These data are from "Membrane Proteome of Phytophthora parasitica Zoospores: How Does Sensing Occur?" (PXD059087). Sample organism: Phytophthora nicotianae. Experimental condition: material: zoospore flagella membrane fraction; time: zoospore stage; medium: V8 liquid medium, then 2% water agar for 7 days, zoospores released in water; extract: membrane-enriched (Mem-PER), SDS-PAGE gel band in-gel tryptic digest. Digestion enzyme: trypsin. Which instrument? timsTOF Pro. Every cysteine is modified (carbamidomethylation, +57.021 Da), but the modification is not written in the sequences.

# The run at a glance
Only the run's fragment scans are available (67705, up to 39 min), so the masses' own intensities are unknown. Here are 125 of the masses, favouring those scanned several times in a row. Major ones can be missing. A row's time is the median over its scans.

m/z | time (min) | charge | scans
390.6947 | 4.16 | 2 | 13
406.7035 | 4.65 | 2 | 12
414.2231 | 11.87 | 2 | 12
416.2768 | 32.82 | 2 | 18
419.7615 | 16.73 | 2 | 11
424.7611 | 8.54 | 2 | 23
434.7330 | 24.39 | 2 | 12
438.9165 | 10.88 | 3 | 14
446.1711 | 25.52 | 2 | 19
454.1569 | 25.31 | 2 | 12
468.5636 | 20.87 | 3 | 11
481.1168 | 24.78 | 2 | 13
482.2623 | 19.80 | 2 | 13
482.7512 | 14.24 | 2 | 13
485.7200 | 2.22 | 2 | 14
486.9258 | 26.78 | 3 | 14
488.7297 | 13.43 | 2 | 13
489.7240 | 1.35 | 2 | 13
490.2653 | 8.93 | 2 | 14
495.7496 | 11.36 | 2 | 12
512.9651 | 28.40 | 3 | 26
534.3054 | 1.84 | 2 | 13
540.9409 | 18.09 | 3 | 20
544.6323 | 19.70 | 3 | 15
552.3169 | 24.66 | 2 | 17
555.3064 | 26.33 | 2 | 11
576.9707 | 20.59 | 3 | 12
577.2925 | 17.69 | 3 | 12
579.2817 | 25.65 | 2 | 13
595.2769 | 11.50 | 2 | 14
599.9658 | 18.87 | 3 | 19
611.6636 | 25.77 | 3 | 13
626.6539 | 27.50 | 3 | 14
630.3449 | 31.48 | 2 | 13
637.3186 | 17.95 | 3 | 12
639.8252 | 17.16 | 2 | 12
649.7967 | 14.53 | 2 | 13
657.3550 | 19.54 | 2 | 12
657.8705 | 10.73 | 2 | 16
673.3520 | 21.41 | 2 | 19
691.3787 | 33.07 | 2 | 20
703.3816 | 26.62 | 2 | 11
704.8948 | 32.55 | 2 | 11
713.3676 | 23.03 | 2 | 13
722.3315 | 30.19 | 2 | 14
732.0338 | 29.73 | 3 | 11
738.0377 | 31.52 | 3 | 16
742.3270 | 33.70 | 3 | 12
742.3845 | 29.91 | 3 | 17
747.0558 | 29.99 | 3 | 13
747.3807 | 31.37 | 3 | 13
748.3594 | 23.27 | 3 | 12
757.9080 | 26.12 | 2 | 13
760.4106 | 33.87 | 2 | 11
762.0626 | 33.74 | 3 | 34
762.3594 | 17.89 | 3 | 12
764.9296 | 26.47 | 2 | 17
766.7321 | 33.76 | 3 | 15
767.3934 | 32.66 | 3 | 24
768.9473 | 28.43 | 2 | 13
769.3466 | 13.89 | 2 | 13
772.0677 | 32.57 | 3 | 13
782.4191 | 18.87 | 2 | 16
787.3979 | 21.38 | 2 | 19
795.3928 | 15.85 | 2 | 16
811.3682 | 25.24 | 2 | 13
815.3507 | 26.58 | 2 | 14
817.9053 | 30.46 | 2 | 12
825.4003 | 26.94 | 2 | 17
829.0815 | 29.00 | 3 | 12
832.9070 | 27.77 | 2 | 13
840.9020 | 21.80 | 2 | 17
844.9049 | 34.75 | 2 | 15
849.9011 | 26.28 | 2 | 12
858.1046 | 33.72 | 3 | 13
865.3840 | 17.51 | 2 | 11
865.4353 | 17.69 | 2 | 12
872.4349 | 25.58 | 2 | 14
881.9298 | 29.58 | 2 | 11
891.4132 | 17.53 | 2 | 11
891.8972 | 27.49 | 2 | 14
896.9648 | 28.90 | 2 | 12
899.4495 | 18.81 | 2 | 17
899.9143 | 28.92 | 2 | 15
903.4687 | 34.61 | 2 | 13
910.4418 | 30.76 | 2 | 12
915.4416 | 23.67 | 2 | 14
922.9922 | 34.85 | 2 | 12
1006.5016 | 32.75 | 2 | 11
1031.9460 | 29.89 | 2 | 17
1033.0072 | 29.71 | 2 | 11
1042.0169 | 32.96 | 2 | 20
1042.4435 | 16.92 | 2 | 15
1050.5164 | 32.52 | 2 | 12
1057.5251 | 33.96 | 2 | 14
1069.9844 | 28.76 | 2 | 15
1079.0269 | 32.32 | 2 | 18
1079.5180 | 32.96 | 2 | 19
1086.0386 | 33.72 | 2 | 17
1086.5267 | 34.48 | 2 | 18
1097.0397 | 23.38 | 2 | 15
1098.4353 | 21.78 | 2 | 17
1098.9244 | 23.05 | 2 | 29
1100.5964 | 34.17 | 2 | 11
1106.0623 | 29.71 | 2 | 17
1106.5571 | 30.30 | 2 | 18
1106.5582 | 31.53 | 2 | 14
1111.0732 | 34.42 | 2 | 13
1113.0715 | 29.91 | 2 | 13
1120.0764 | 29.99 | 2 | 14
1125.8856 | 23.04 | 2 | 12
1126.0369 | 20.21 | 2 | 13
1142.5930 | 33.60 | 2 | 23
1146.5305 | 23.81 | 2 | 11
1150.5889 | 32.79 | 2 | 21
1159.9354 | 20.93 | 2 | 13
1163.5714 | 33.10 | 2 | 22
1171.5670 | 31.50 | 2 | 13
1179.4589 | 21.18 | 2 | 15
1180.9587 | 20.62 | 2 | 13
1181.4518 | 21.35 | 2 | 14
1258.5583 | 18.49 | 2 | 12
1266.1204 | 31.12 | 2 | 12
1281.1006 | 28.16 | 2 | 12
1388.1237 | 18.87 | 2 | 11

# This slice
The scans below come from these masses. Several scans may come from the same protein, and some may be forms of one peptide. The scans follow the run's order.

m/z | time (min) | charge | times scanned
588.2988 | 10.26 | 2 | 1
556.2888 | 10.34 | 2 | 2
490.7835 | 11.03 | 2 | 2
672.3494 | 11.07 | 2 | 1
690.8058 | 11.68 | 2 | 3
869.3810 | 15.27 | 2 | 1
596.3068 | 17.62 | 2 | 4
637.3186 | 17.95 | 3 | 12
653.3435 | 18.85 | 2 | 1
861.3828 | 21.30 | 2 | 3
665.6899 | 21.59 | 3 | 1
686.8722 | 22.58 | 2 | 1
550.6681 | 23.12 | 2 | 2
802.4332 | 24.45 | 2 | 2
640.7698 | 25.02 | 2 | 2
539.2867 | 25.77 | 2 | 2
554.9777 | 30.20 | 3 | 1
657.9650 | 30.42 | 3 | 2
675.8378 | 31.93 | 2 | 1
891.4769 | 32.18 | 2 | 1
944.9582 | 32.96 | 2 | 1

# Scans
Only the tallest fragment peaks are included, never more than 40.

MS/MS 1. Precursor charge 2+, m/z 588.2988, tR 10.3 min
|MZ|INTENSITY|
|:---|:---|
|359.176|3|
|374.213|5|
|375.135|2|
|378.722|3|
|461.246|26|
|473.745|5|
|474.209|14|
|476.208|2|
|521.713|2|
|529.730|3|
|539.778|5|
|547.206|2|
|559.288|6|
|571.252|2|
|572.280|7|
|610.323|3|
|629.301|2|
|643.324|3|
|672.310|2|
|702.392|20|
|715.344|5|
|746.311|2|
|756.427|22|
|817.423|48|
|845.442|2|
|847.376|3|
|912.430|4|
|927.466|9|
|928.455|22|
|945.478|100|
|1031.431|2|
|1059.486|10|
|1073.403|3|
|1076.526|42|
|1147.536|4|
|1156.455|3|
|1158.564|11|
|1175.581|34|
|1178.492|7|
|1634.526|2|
Best candidate: VMQDLQSAQR - 99%
Labelled peaks: 359.18 = b3 | 374.21 = y3 | 375.14 = internal-MQD | 461.25 = y4 | 474.21 = b4 | 572.28 = y5-NH3 | 702.39 = y6 | 715.34 = b6 | 817.42 = y7 | 927.47 = y8-H2O | 928.46 = y8-NH3 | 945.48 = y8 | 1059.49 = y9-NH3 | 1076.53 = y9 | 1175.58 = precursor

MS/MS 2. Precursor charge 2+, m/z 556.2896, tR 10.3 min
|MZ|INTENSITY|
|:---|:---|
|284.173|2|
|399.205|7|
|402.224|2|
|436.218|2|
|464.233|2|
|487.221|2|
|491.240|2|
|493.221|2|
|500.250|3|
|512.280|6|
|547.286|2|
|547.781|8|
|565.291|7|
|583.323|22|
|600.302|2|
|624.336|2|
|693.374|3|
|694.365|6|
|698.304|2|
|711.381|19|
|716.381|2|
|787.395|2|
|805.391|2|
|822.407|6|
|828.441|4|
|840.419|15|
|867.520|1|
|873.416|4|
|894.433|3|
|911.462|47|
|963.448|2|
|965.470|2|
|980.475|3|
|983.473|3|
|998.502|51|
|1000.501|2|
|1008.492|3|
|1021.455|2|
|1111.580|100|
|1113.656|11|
Best candidate: LSAEQALDHK - 99%
Labelled peaks: 284.17 = y2 | 399.21 = y3 | 491.24 = y9-NH3^2+ | 512.28 = y4 | 547.29 = precursor-H2O^2+ | 547.78 = precursor-NH3^2+ | 583.32 = y5 | 600.30 = b6 | 693.37 = y6-H2O | 711.38 = y6 | 822.41 = y7-H2O | 840.42 = y7 | 894.43 = y8-NH3 | 911.46 = y8 | 965.47 = b9 | 980.48 = y9-H2O | 998.50 = y9 | 1111.58 = precursor

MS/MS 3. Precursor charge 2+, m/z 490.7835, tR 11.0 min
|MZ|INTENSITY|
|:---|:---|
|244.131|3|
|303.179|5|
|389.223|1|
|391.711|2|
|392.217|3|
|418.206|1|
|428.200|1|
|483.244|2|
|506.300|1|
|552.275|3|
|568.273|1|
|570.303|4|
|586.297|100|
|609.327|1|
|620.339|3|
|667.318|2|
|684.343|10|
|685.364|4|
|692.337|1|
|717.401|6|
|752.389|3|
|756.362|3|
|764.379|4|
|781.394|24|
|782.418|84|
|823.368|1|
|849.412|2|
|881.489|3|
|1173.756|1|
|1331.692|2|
Best candidate: VVPVPADQR - 99%
Labelled peaks: 303.18 = y2 | 391.71 = y7^2+ | 418.21 = y3 | 586.30 = y5 | 685.36 = y6 | 782.42 = y7 | 881.49 = y8

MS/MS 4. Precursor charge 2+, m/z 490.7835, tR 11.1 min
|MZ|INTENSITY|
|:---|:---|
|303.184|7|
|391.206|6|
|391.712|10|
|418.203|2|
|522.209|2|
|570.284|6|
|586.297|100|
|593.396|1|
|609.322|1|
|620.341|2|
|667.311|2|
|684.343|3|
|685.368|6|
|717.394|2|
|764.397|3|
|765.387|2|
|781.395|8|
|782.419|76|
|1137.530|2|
Same precursor as scan 3 and at about the same time. The peaks in common include that scan's y3, y5, y6, y7 and y7^2+.
Best candidate: VVPVPADQR - 99%
Labelled peaks: 391.71 = y7^2+ | 418.20 = y3 | 586.30 = y5 | 685.37 = y6 | 764.40 = y7-H2O | 765.39 = y7-NH3 | 782.42 = y7

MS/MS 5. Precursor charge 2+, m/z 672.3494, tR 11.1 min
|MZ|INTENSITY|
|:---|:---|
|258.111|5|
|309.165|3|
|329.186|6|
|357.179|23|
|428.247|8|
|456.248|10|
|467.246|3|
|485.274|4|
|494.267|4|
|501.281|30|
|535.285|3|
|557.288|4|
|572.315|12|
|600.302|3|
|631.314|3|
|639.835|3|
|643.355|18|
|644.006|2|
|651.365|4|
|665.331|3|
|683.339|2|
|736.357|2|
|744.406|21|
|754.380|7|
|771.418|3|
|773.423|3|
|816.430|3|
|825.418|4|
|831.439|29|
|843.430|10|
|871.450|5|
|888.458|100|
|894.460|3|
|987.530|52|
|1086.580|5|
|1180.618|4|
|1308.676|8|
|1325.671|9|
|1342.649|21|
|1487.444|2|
Best candidate: ADAVVGSTAAPTQR - 99%
Labelled peaks: 258.11 = b3 | 329.19 = a4 | 357.18 = b4 | 456.25 = b5 | 494.27 = y10^2+ | 501.28 = y4 | 535.29 = y11-NH3^2+ | 572.32 = y5 | 600.30 = b7 | 643.36 = y6 | 683.34 = b8-H2O | 744.41 = y7 | 754.38 = b9-H2O | 825.42 = b10-H2O | 831.44 = y8 | 843.43 = b10 | 888.46 = y9 | 987.53 = y10

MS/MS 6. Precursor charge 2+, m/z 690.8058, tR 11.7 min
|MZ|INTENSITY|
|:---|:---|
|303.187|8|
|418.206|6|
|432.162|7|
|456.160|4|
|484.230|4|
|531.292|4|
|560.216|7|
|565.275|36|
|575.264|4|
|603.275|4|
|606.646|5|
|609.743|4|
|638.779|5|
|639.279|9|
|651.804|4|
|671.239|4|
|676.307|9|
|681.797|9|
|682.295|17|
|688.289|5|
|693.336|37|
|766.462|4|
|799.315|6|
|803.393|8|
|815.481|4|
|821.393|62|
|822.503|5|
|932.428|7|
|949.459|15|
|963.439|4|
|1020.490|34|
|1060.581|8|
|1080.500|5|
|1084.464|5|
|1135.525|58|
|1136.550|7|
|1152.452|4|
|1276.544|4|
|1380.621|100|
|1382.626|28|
Best candidate: NMDAQQQFDQR - 99%
Labelled peaks: 418.21 = y3 | 560.22 = b5 | 565.28 = y4 | 676.31 = y5-NH3 | 681.80 = precursor-H2O^2+ | 682.30 = precursor-NH3^2+ | 693.34 = y5 | 799.32 = b7-NH3 | 821.39 = y6 | 932.43 = y7-NH3 | 949.46 = y7 | 1020.49 = y8 | 1135.53 = y9

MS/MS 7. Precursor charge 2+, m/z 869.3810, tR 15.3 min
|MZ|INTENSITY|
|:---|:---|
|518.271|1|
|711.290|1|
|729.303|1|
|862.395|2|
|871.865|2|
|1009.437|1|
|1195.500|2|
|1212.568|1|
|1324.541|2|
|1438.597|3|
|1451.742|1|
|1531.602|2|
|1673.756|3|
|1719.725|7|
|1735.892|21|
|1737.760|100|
Best candidate: WLNEGEM(+15.99)ASADGSGAAR - 90%
Labelled peaks: 518.27 = y6 | 711.29 = y15-NH3^2+ | 862.40 = y10 | 1009.44 = y11 | 1195.50 = y13 | 1324.54 = y14 | 1438.60 = y15 | 1737.76 = precursor

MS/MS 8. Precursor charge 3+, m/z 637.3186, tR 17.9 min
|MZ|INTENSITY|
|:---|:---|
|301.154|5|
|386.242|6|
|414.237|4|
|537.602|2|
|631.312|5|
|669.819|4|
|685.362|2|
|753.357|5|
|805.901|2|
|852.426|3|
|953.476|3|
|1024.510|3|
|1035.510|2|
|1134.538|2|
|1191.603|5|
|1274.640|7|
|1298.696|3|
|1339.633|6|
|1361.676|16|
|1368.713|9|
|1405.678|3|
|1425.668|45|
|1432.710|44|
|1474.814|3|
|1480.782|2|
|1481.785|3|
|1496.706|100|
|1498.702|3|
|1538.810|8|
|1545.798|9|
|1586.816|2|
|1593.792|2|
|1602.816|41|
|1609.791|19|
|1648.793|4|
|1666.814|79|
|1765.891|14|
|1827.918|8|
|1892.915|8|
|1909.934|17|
Best candidate: not identified

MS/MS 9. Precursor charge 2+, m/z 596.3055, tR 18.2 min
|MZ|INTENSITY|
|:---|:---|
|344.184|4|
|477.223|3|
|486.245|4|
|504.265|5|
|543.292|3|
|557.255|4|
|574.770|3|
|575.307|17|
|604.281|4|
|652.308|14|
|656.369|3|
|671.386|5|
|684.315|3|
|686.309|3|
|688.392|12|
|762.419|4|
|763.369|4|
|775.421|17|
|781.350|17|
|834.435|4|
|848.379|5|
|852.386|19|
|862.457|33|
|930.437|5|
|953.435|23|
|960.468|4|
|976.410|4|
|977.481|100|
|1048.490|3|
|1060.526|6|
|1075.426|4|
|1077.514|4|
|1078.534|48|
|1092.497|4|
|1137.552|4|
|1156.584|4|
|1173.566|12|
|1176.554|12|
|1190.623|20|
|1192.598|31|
Best candidate: ITDSSIAEIDK - 90%
Labelled peaks: 504.27 = y4 | 575.31 = y5 | 688.39 = y6 | 775.42 = y7 | 862.46 = y8 | 977.48 = y9 | 1060.53 = y10-H2O | 1078.53 = y10

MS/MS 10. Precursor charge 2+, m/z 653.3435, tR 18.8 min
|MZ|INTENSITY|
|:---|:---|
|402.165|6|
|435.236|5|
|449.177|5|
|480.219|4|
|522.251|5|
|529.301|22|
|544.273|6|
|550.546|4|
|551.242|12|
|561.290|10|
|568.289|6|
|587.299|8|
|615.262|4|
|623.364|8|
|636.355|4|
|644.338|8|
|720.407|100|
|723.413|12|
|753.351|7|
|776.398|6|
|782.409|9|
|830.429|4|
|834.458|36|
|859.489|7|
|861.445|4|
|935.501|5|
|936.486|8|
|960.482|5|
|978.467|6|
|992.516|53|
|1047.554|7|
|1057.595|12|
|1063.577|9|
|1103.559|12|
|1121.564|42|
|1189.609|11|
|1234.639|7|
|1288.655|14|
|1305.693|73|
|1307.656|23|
Best candidate: AIEGTNPVYSVR - 99%
Labelled peaks: 402.17 = internal-EGTN | 561.29 = y10^2+ | 623.36 = y5 | 644.34 = precursor-H2O^2+ | 720.41 = y6 | 782.41 = b8 | 834.46 = y7 | 935.50 = y8 | 992.52 = y9 | 1103.56 = y10-H2O | 1121.56 = y10 | 1234.64 = y11 | 1305.69 = precursor

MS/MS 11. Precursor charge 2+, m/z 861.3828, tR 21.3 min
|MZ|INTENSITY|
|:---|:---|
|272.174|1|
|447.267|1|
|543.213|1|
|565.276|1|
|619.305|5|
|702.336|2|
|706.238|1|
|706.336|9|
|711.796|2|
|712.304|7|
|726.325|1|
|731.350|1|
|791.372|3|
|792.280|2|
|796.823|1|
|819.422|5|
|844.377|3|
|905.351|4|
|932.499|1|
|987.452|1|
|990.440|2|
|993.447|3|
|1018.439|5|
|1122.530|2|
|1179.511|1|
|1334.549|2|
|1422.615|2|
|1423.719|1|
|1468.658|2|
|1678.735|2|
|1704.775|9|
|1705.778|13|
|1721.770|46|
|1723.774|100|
Against scan 7, the neutral mass is about 16.00 Da lighter. Shifted by that mass: that scan's y11 to 993.45, y13 to 1179.51, y15 to 1422.62.
Best candidate: WLNEGEMASADGSGAAR - 90%
Labelled peaks: 272.17 = a2 | 711.80 = y15^2+ | 712.30 = b6-NH3 | 791.37 = y9 | 990.44 = a9 | 993.45 = y11 | 1018.44 = b9 | 1179.51 = y13 | 1422.62 = y15 | 1721.77 = precursor

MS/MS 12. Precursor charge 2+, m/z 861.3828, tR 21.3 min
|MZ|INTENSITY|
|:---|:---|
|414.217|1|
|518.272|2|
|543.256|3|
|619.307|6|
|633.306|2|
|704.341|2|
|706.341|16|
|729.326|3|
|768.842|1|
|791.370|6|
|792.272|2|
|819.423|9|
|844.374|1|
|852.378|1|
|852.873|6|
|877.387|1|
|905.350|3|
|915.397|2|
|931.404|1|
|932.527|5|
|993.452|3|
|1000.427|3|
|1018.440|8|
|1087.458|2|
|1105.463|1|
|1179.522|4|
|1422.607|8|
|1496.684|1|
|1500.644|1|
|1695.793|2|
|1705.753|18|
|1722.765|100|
The same precursor as scan 11 and at about the same time. Shared peaks include scan 11's b9, y9, y11, y13 and y15.
Best candidate: WLNEGEMASADGSGAAR - 99%
Labelled peaks: 414.22 = b3 | 518.27 = y6 | 543.26 = b4 | 633.31 = y7 | 704.34 = y8 | 729.33 = b6 | 791.37 = y9 | 852.38 = precursor-H2O^2+ | 852.87 = precursor-NH3^2+ | 931.40 = b8 | 993.45 = y11 | 1000.43 = b9-H2O | 1018.44 = b9 | 1105.46 = y12-NH3 | 1179.52 = y13 | 1422.61 = y15

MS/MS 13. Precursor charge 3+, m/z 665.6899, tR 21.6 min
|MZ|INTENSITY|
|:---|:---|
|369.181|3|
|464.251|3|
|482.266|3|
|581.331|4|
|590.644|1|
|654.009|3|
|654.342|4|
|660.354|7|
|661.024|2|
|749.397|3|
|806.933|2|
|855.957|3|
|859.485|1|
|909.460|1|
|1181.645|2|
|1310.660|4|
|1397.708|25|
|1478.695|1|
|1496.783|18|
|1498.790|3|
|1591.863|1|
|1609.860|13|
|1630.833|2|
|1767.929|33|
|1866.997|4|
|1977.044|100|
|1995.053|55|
Best candidate: QVGTLVSEQGHGVDQIVTK - 99%
Labelled peaks: 369.18 = b4-NH3 | 482.27 = b5-NH3 | 581.33 = b6-NH3 | 855.96 = y16^2+ | 859.49 = y8 | 1397.71 = y13 | 1496.78 = y14 | 1609.86 = y15 | 1630.83 = b16-H2O | 1767.93 = y17 | 1867.00 = y18 | 1995.05 = precursor

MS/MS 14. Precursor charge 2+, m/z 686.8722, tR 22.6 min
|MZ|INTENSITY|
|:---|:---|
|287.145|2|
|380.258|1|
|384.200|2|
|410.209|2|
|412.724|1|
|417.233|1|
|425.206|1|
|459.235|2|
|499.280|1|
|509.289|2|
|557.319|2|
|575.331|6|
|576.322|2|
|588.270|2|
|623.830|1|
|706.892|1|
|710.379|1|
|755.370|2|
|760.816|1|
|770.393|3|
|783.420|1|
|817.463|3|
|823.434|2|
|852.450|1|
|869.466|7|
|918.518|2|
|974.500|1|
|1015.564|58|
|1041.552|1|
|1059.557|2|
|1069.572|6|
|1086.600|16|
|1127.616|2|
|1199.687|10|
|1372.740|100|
Best candidate: (+42.01)-MIAPTNKPTMVK - 99%
Labelled peaks: 287.15 = b2 | 499.28 = y9-H2O^2+ | 557.32 = y5-H2O | 575.33 = y5 | 817.46 = y7 | 918.52 = y8 | 1015.56 = y9 | 1069.57 = y10-NH3 | 1086.60 = y10 | 1199.69 = y11 | 1372.74 = precursor

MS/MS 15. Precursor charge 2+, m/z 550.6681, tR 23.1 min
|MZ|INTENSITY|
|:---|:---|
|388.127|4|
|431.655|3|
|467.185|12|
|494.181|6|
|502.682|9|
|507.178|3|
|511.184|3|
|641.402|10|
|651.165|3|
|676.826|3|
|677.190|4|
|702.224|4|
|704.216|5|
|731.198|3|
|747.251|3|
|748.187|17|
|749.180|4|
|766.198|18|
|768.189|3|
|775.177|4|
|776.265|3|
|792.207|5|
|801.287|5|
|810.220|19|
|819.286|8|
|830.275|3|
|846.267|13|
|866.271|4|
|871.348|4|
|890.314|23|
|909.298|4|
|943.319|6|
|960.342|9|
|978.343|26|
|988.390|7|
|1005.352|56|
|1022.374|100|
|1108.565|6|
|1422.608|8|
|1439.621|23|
Best candidate: none found

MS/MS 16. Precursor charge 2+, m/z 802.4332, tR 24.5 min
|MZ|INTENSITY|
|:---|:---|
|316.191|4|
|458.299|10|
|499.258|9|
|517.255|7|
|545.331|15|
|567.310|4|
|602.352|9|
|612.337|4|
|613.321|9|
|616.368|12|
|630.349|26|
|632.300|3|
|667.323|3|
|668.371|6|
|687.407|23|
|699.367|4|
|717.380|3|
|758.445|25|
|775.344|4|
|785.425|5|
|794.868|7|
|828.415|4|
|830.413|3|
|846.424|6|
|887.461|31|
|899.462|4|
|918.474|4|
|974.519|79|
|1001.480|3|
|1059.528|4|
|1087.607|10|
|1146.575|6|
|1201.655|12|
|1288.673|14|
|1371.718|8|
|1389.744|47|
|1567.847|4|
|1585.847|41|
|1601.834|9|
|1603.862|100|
Best candidate: TLTSNISEAAASPTLK - 99%
Labelled peaks: 316.19 = b3 | 458.30 = y4 | 499.26 = b5-H2O | 545.33 = y5 | 602.35 = a6 | 612.34 = b6-H2O | 613.32 = b6-NH3 | 616.37 = y6 | 630.35 = b6 | 687.41 = y7 | 699.37 = b7-H2O | 717.38 = b7 | 758.45 = y8 | 828.42 = b8-H2O | 846.42 = b8 | 899.46 = b9-H2O | 974.52 = y10 | 1059.53 = b11 | 1087.61 = y11 | 1146.58 = b12 | 1201.66 = y12 | 1288.67 = y13 | 1371.72 = y14-H2O | 1389.74 = y14 | 1603.86 = precursor

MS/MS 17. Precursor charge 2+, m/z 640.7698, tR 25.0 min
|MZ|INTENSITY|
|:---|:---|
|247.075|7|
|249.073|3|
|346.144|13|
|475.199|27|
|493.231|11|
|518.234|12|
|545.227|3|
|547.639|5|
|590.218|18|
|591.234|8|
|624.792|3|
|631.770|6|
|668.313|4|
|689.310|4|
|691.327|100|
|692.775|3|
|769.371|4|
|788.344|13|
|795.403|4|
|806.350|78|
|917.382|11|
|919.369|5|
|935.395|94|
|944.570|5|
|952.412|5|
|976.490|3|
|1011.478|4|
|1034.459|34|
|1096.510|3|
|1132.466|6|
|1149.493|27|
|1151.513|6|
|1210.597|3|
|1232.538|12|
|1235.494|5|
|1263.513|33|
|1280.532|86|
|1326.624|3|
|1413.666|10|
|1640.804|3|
Best candidate: MDVEDPTCWK - 99%
Labelled peaks: 247.08 = b2 | 346.14 = b3 | 493.23 = y3 | 590.22 = b5 | 631.77 = precursor-H2O^2+ | 691.33 = y5 | 788.34 = y6-H2O | 806.35 = y6 | 917.38 = y7-H2O | 935.40 = y7 | 1034.46 = y8 | 1132.47 = y9-NH3 | 1149.49 = y9 | 1280.53 = precursor

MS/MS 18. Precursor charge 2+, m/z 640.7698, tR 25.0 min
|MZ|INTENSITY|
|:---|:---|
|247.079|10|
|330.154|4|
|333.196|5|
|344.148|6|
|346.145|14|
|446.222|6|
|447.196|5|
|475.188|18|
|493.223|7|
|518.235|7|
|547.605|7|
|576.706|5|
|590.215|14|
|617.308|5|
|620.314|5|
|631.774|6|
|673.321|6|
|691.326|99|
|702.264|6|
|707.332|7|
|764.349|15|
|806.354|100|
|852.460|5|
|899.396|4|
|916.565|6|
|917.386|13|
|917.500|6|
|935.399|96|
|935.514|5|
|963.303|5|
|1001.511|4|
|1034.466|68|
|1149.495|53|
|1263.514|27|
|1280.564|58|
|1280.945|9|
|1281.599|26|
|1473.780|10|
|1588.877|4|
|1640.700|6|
Same precursor as scan 17 and at about the same time. Shared peaks include that scan's b3, b5, y3, y5, y6, y7, y8 and y9.
Best candidate: MDVEDPTCWK - 99%
Labelled peaks: 247.08 = b2 | 333.20 = y2 | 344.15 = internal-DVE | 346.15 = b3 | 447.20 = a4 | 475.19 = b4 | 493.22 = y3 | 590.22 = b5 | 673.32 = y5-H2O | 691.33 = y5 | 806.35 = y6 | 917.39 = y7-H2O | 935.40 = y7 | 1034.47 = y8 | 1149.50 = y9

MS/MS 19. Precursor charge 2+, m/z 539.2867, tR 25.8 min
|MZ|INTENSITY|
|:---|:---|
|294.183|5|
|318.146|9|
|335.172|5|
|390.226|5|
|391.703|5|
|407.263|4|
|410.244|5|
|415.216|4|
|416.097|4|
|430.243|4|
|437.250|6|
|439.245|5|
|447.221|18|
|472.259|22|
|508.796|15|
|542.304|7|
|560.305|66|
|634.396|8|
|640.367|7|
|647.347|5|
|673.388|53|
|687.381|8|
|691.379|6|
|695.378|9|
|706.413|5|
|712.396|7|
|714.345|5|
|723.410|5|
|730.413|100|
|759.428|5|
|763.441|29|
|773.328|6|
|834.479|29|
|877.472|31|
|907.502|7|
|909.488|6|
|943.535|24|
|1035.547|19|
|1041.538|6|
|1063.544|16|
Best candidate: EAFGILDGQK - 99%
Labelled peaks: 430.24 = y8-H2O^2+ | 439.25 = y8^2+ | 447.22 = y4 | 560.31 = y5 | 673.39 = y6 | 712.40 = y7-H2O | 730.41 = y7 | 877.47 = y8

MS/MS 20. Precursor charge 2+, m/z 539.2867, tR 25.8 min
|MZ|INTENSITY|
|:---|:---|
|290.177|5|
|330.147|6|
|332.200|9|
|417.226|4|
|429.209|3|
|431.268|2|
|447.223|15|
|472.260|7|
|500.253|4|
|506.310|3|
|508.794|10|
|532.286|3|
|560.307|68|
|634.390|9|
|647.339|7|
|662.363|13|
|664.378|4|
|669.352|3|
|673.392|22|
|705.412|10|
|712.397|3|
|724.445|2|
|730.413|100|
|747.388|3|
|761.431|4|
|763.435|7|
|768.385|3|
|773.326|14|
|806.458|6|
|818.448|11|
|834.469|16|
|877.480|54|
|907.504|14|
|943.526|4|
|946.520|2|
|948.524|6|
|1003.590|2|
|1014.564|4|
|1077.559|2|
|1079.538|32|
The same precursor as scan 19 and at about the same time. Shared peaks include scan 19's y4, y5, y6, y7 and y8.
Best candidate: EAFGILDGQK - 99%
Labelled peaks: 330.15 = b3-H2O | 429.21 = y4-H2O | 431.27 = internal-FGIL | 447.22 = y4 | 500.25 = b5-H2O | 560.31 = y5 | 673.39 = y6 | 712.40 = y7-H2O | 730.41 = y7 | 877.48 = y8 | 948.52 = y9 | 1077.56 = precursor

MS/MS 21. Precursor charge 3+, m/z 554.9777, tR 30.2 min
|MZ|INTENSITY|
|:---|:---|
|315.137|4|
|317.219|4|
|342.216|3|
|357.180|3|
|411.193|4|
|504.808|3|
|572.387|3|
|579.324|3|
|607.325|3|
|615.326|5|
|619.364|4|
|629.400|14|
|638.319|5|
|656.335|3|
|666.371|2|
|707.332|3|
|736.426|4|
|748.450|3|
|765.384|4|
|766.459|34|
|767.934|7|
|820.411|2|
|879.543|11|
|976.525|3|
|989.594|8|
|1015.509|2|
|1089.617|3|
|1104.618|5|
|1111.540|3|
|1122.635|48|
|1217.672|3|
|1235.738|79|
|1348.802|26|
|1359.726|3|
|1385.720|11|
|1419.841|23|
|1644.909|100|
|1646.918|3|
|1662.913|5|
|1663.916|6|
Best candidate: QDALLDQIHGGVVGLK - 99%
Labelled peaks: 317.22 = y3 | 357.18 = internal-LDQ | 411.19 = b4-NH3 | 572.39 = y6 | 615.33 = b12-H2O^2+ | 629.40 = y7 | 638.32 = b6-H2O | 656.34 = b6 | 766.46 = y8 | 767.93 = y15^2+ | 879.54 = y9 | 1104.62 = y11-H2O | 1122.64 = y11 | 1348.80 = y13 | 1385.72 = b14-H2O | 1419.84 = y14

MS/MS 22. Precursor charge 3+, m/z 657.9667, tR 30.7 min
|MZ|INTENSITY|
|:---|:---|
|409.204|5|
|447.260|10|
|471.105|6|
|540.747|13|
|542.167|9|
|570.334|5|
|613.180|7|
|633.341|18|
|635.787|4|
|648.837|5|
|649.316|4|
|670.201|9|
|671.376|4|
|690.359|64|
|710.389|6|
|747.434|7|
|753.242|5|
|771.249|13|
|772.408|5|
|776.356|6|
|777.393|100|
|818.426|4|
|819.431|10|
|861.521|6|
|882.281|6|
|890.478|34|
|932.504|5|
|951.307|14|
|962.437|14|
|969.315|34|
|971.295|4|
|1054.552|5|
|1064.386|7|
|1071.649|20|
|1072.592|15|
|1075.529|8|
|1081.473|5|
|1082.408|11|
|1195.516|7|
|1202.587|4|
Best candidate: not identified

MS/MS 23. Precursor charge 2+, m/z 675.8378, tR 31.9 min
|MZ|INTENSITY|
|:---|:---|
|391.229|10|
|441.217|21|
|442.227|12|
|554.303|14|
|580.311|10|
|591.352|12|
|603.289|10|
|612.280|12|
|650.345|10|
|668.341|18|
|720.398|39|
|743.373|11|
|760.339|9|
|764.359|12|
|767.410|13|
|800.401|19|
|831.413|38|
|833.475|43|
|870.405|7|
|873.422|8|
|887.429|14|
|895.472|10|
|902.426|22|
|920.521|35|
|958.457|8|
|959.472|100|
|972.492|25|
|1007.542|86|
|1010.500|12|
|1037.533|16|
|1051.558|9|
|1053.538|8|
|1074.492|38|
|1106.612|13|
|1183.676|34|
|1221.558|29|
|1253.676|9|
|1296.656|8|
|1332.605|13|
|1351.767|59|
Best candidate: EDVSSLEISFPK - 90%
Labelled peaks: 591.35 = y5 | 720.40 = y6 | 760.34 = b7 | 833.48 = y7 | 873.42 = b8 | 1007.54 = y9 | 1106.61 = y10
Probable co-eluting peptide: GAFDGAYNIFM(+15.99)K, 2+, precursor 675.32. Ions: 441.22 = y3 | 554.30 = y4 | 668.34 = y5 | 831.41 = y6 | 959.47 = y8 | 1074.49 = y9 | 1221.56 = y10

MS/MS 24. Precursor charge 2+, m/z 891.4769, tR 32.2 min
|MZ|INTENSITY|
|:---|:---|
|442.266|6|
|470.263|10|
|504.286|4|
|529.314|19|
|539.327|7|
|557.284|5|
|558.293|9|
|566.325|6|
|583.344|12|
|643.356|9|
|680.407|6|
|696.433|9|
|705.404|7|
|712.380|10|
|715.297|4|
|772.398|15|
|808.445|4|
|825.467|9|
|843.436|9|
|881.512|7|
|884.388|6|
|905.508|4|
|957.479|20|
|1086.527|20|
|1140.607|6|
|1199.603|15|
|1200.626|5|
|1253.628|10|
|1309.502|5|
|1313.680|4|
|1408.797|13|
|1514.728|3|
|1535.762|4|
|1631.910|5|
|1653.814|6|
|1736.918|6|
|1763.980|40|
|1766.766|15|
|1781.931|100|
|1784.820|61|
Best candidate: LENLLLENAENPGSLR - 99%
Labelled peaks: 442.27 = a4 | 470.26 = b4 | 529.31 = y5 | 566.33 = b5-NH3 | 583.34 = b5 | 643.36 = y6 | 696.43 = b6 | 772.40 = y7 | 808.45 = b7-NH3 | 825.47 = b7 | 843.44 = y8 | 957.48 = y9 | 1086.53 = y10 | 1199.60 = y11 | 1253.63 = b11

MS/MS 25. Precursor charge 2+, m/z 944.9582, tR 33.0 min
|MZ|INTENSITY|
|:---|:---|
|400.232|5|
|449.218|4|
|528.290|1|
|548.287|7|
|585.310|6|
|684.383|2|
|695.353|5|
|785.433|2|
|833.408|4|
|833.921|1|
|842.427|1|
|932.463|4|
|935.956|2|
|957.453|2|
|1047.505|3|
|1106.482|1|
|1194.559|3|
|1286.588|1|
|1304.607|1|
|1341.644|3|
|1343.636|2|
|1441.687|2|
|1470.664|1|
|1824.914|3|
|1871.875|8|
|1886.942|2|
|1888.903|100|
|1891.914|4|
Best candidate: none found

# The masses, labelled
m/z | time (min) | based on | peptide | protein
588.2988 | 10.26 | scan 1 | VMQDLQSAQR | t-SNARE coiled-coil homology domain-containing protein (W2LGH3)
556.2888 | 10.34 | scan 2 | LSAEQALDHK | CAMK/CDPK protein kinase (A0A0W8DLE1)
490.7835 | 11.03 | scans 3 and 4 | VVPVPADQR | CREG-like beta-barrel domain-containing protein (W2JJA7)
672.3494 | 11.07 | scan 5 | ADAVVGSTAAPTQR | CAMK/CDPK protein kinase (A0A0W8DLE1)
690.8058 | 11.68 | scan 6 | NMDAQQQFDQR | t-SNARE coiled-coil homology domain-containing protein (W2HI23)
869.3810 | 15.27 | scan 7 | WLNEGEM(+15.99)ASADGSGAAR | CAMK/CDPK protein kinase (A0A0W8DLE1)
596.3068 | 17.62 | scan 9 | ITDSSIAEIDK | Ribosome-recycling factor (W2NLV5)
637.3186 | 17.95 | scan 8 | unlabelled | -
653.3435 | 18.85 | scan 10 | AIEGTNPVYSVR | Ribosome-recycling factor (W2NLV5)
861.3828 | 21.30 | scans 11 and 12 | WLNEGEMASADGSGAAR | CAMK/CDPK protein kinase (A0A0W8DLE1)
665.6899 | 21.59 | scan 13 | QVGTLVSEQGHGVDQIVTK | t-SNARE coiled-coil homology domain-containing protein (W2LGH3)
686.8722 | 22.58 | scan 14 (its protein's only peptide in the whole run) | (+42.01)-MIAPTNKPTMVK | Protein tyrosine phosphatase type IVA A (W2FU56) (rests on one peptide)
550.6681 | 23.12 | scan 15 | unlabelled | -
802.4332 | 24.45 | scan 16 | TLTSNISEAAASPTLK | t-SNARE coiled-coil homology domain-containing protein (W2LGH3)
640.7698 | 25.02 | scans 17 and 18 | MDVEDPTCWK | CREG-like beta-barrel domain-containing protein (W2JJA7)
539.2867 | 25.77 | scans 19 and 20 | EAFGILDGQK | CAMK/CDPK protein kinase (A0A0W8DLE1)
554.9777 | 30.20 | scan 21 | QDALLDQIHGGVVGLK | t-SNARE coiled-coil homology domain-containing protein (W2HI23)
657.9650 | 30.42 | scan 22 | unlabelled | -
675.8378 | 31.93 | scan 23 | EDVSSLEISFPK | Ribosome-recycling factor (W2NLV5)
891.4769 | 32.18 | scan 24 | LENLLLENAENPGSLR | CAMK/CDPK protein kinase (A0A0W8DLE1)
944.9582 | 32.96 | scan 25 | unlabelled | -

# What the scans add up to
- Scans 1, 13 and 16: 3 peptides of t-SNARE coiled-coil homology domain-containing protein (L917_05981, W2LGH3). These scans cover residues 25-40, 90-99 and 153-171 of its 223 residues.
- Scans 2, 5, 7, 11, 12, 19, 20 and 24: 5 peptides of CAMK/CDPK protein kinase (AM587_10011555, A0A0W8DLE1). These scans cover residues 8-21, 172-187, 292-318 and 432-441 of its 581 residues.
- Scans 3, 4, 17 and 18: 2 peptides of CREG-like beta-barrel domain-containing protein (L916_03580, W2JJA7). These scans cover residues 133-142 and 149-157 of its 243 residues.
- Scans 6 and 21: 2 peptides of t-SNARE coiled-coil homology domain-containing protein (L914_02762, W2HI23). These scans cover residues 10-20 and 28-43 of its 115 residues.
- Scans 9, 10 and 23: 3 peptides of Ribosome-recycling factor (AM587_10003503, W2NLV5). These scans cover residues 157-180 and 237-247 of its 259 residues.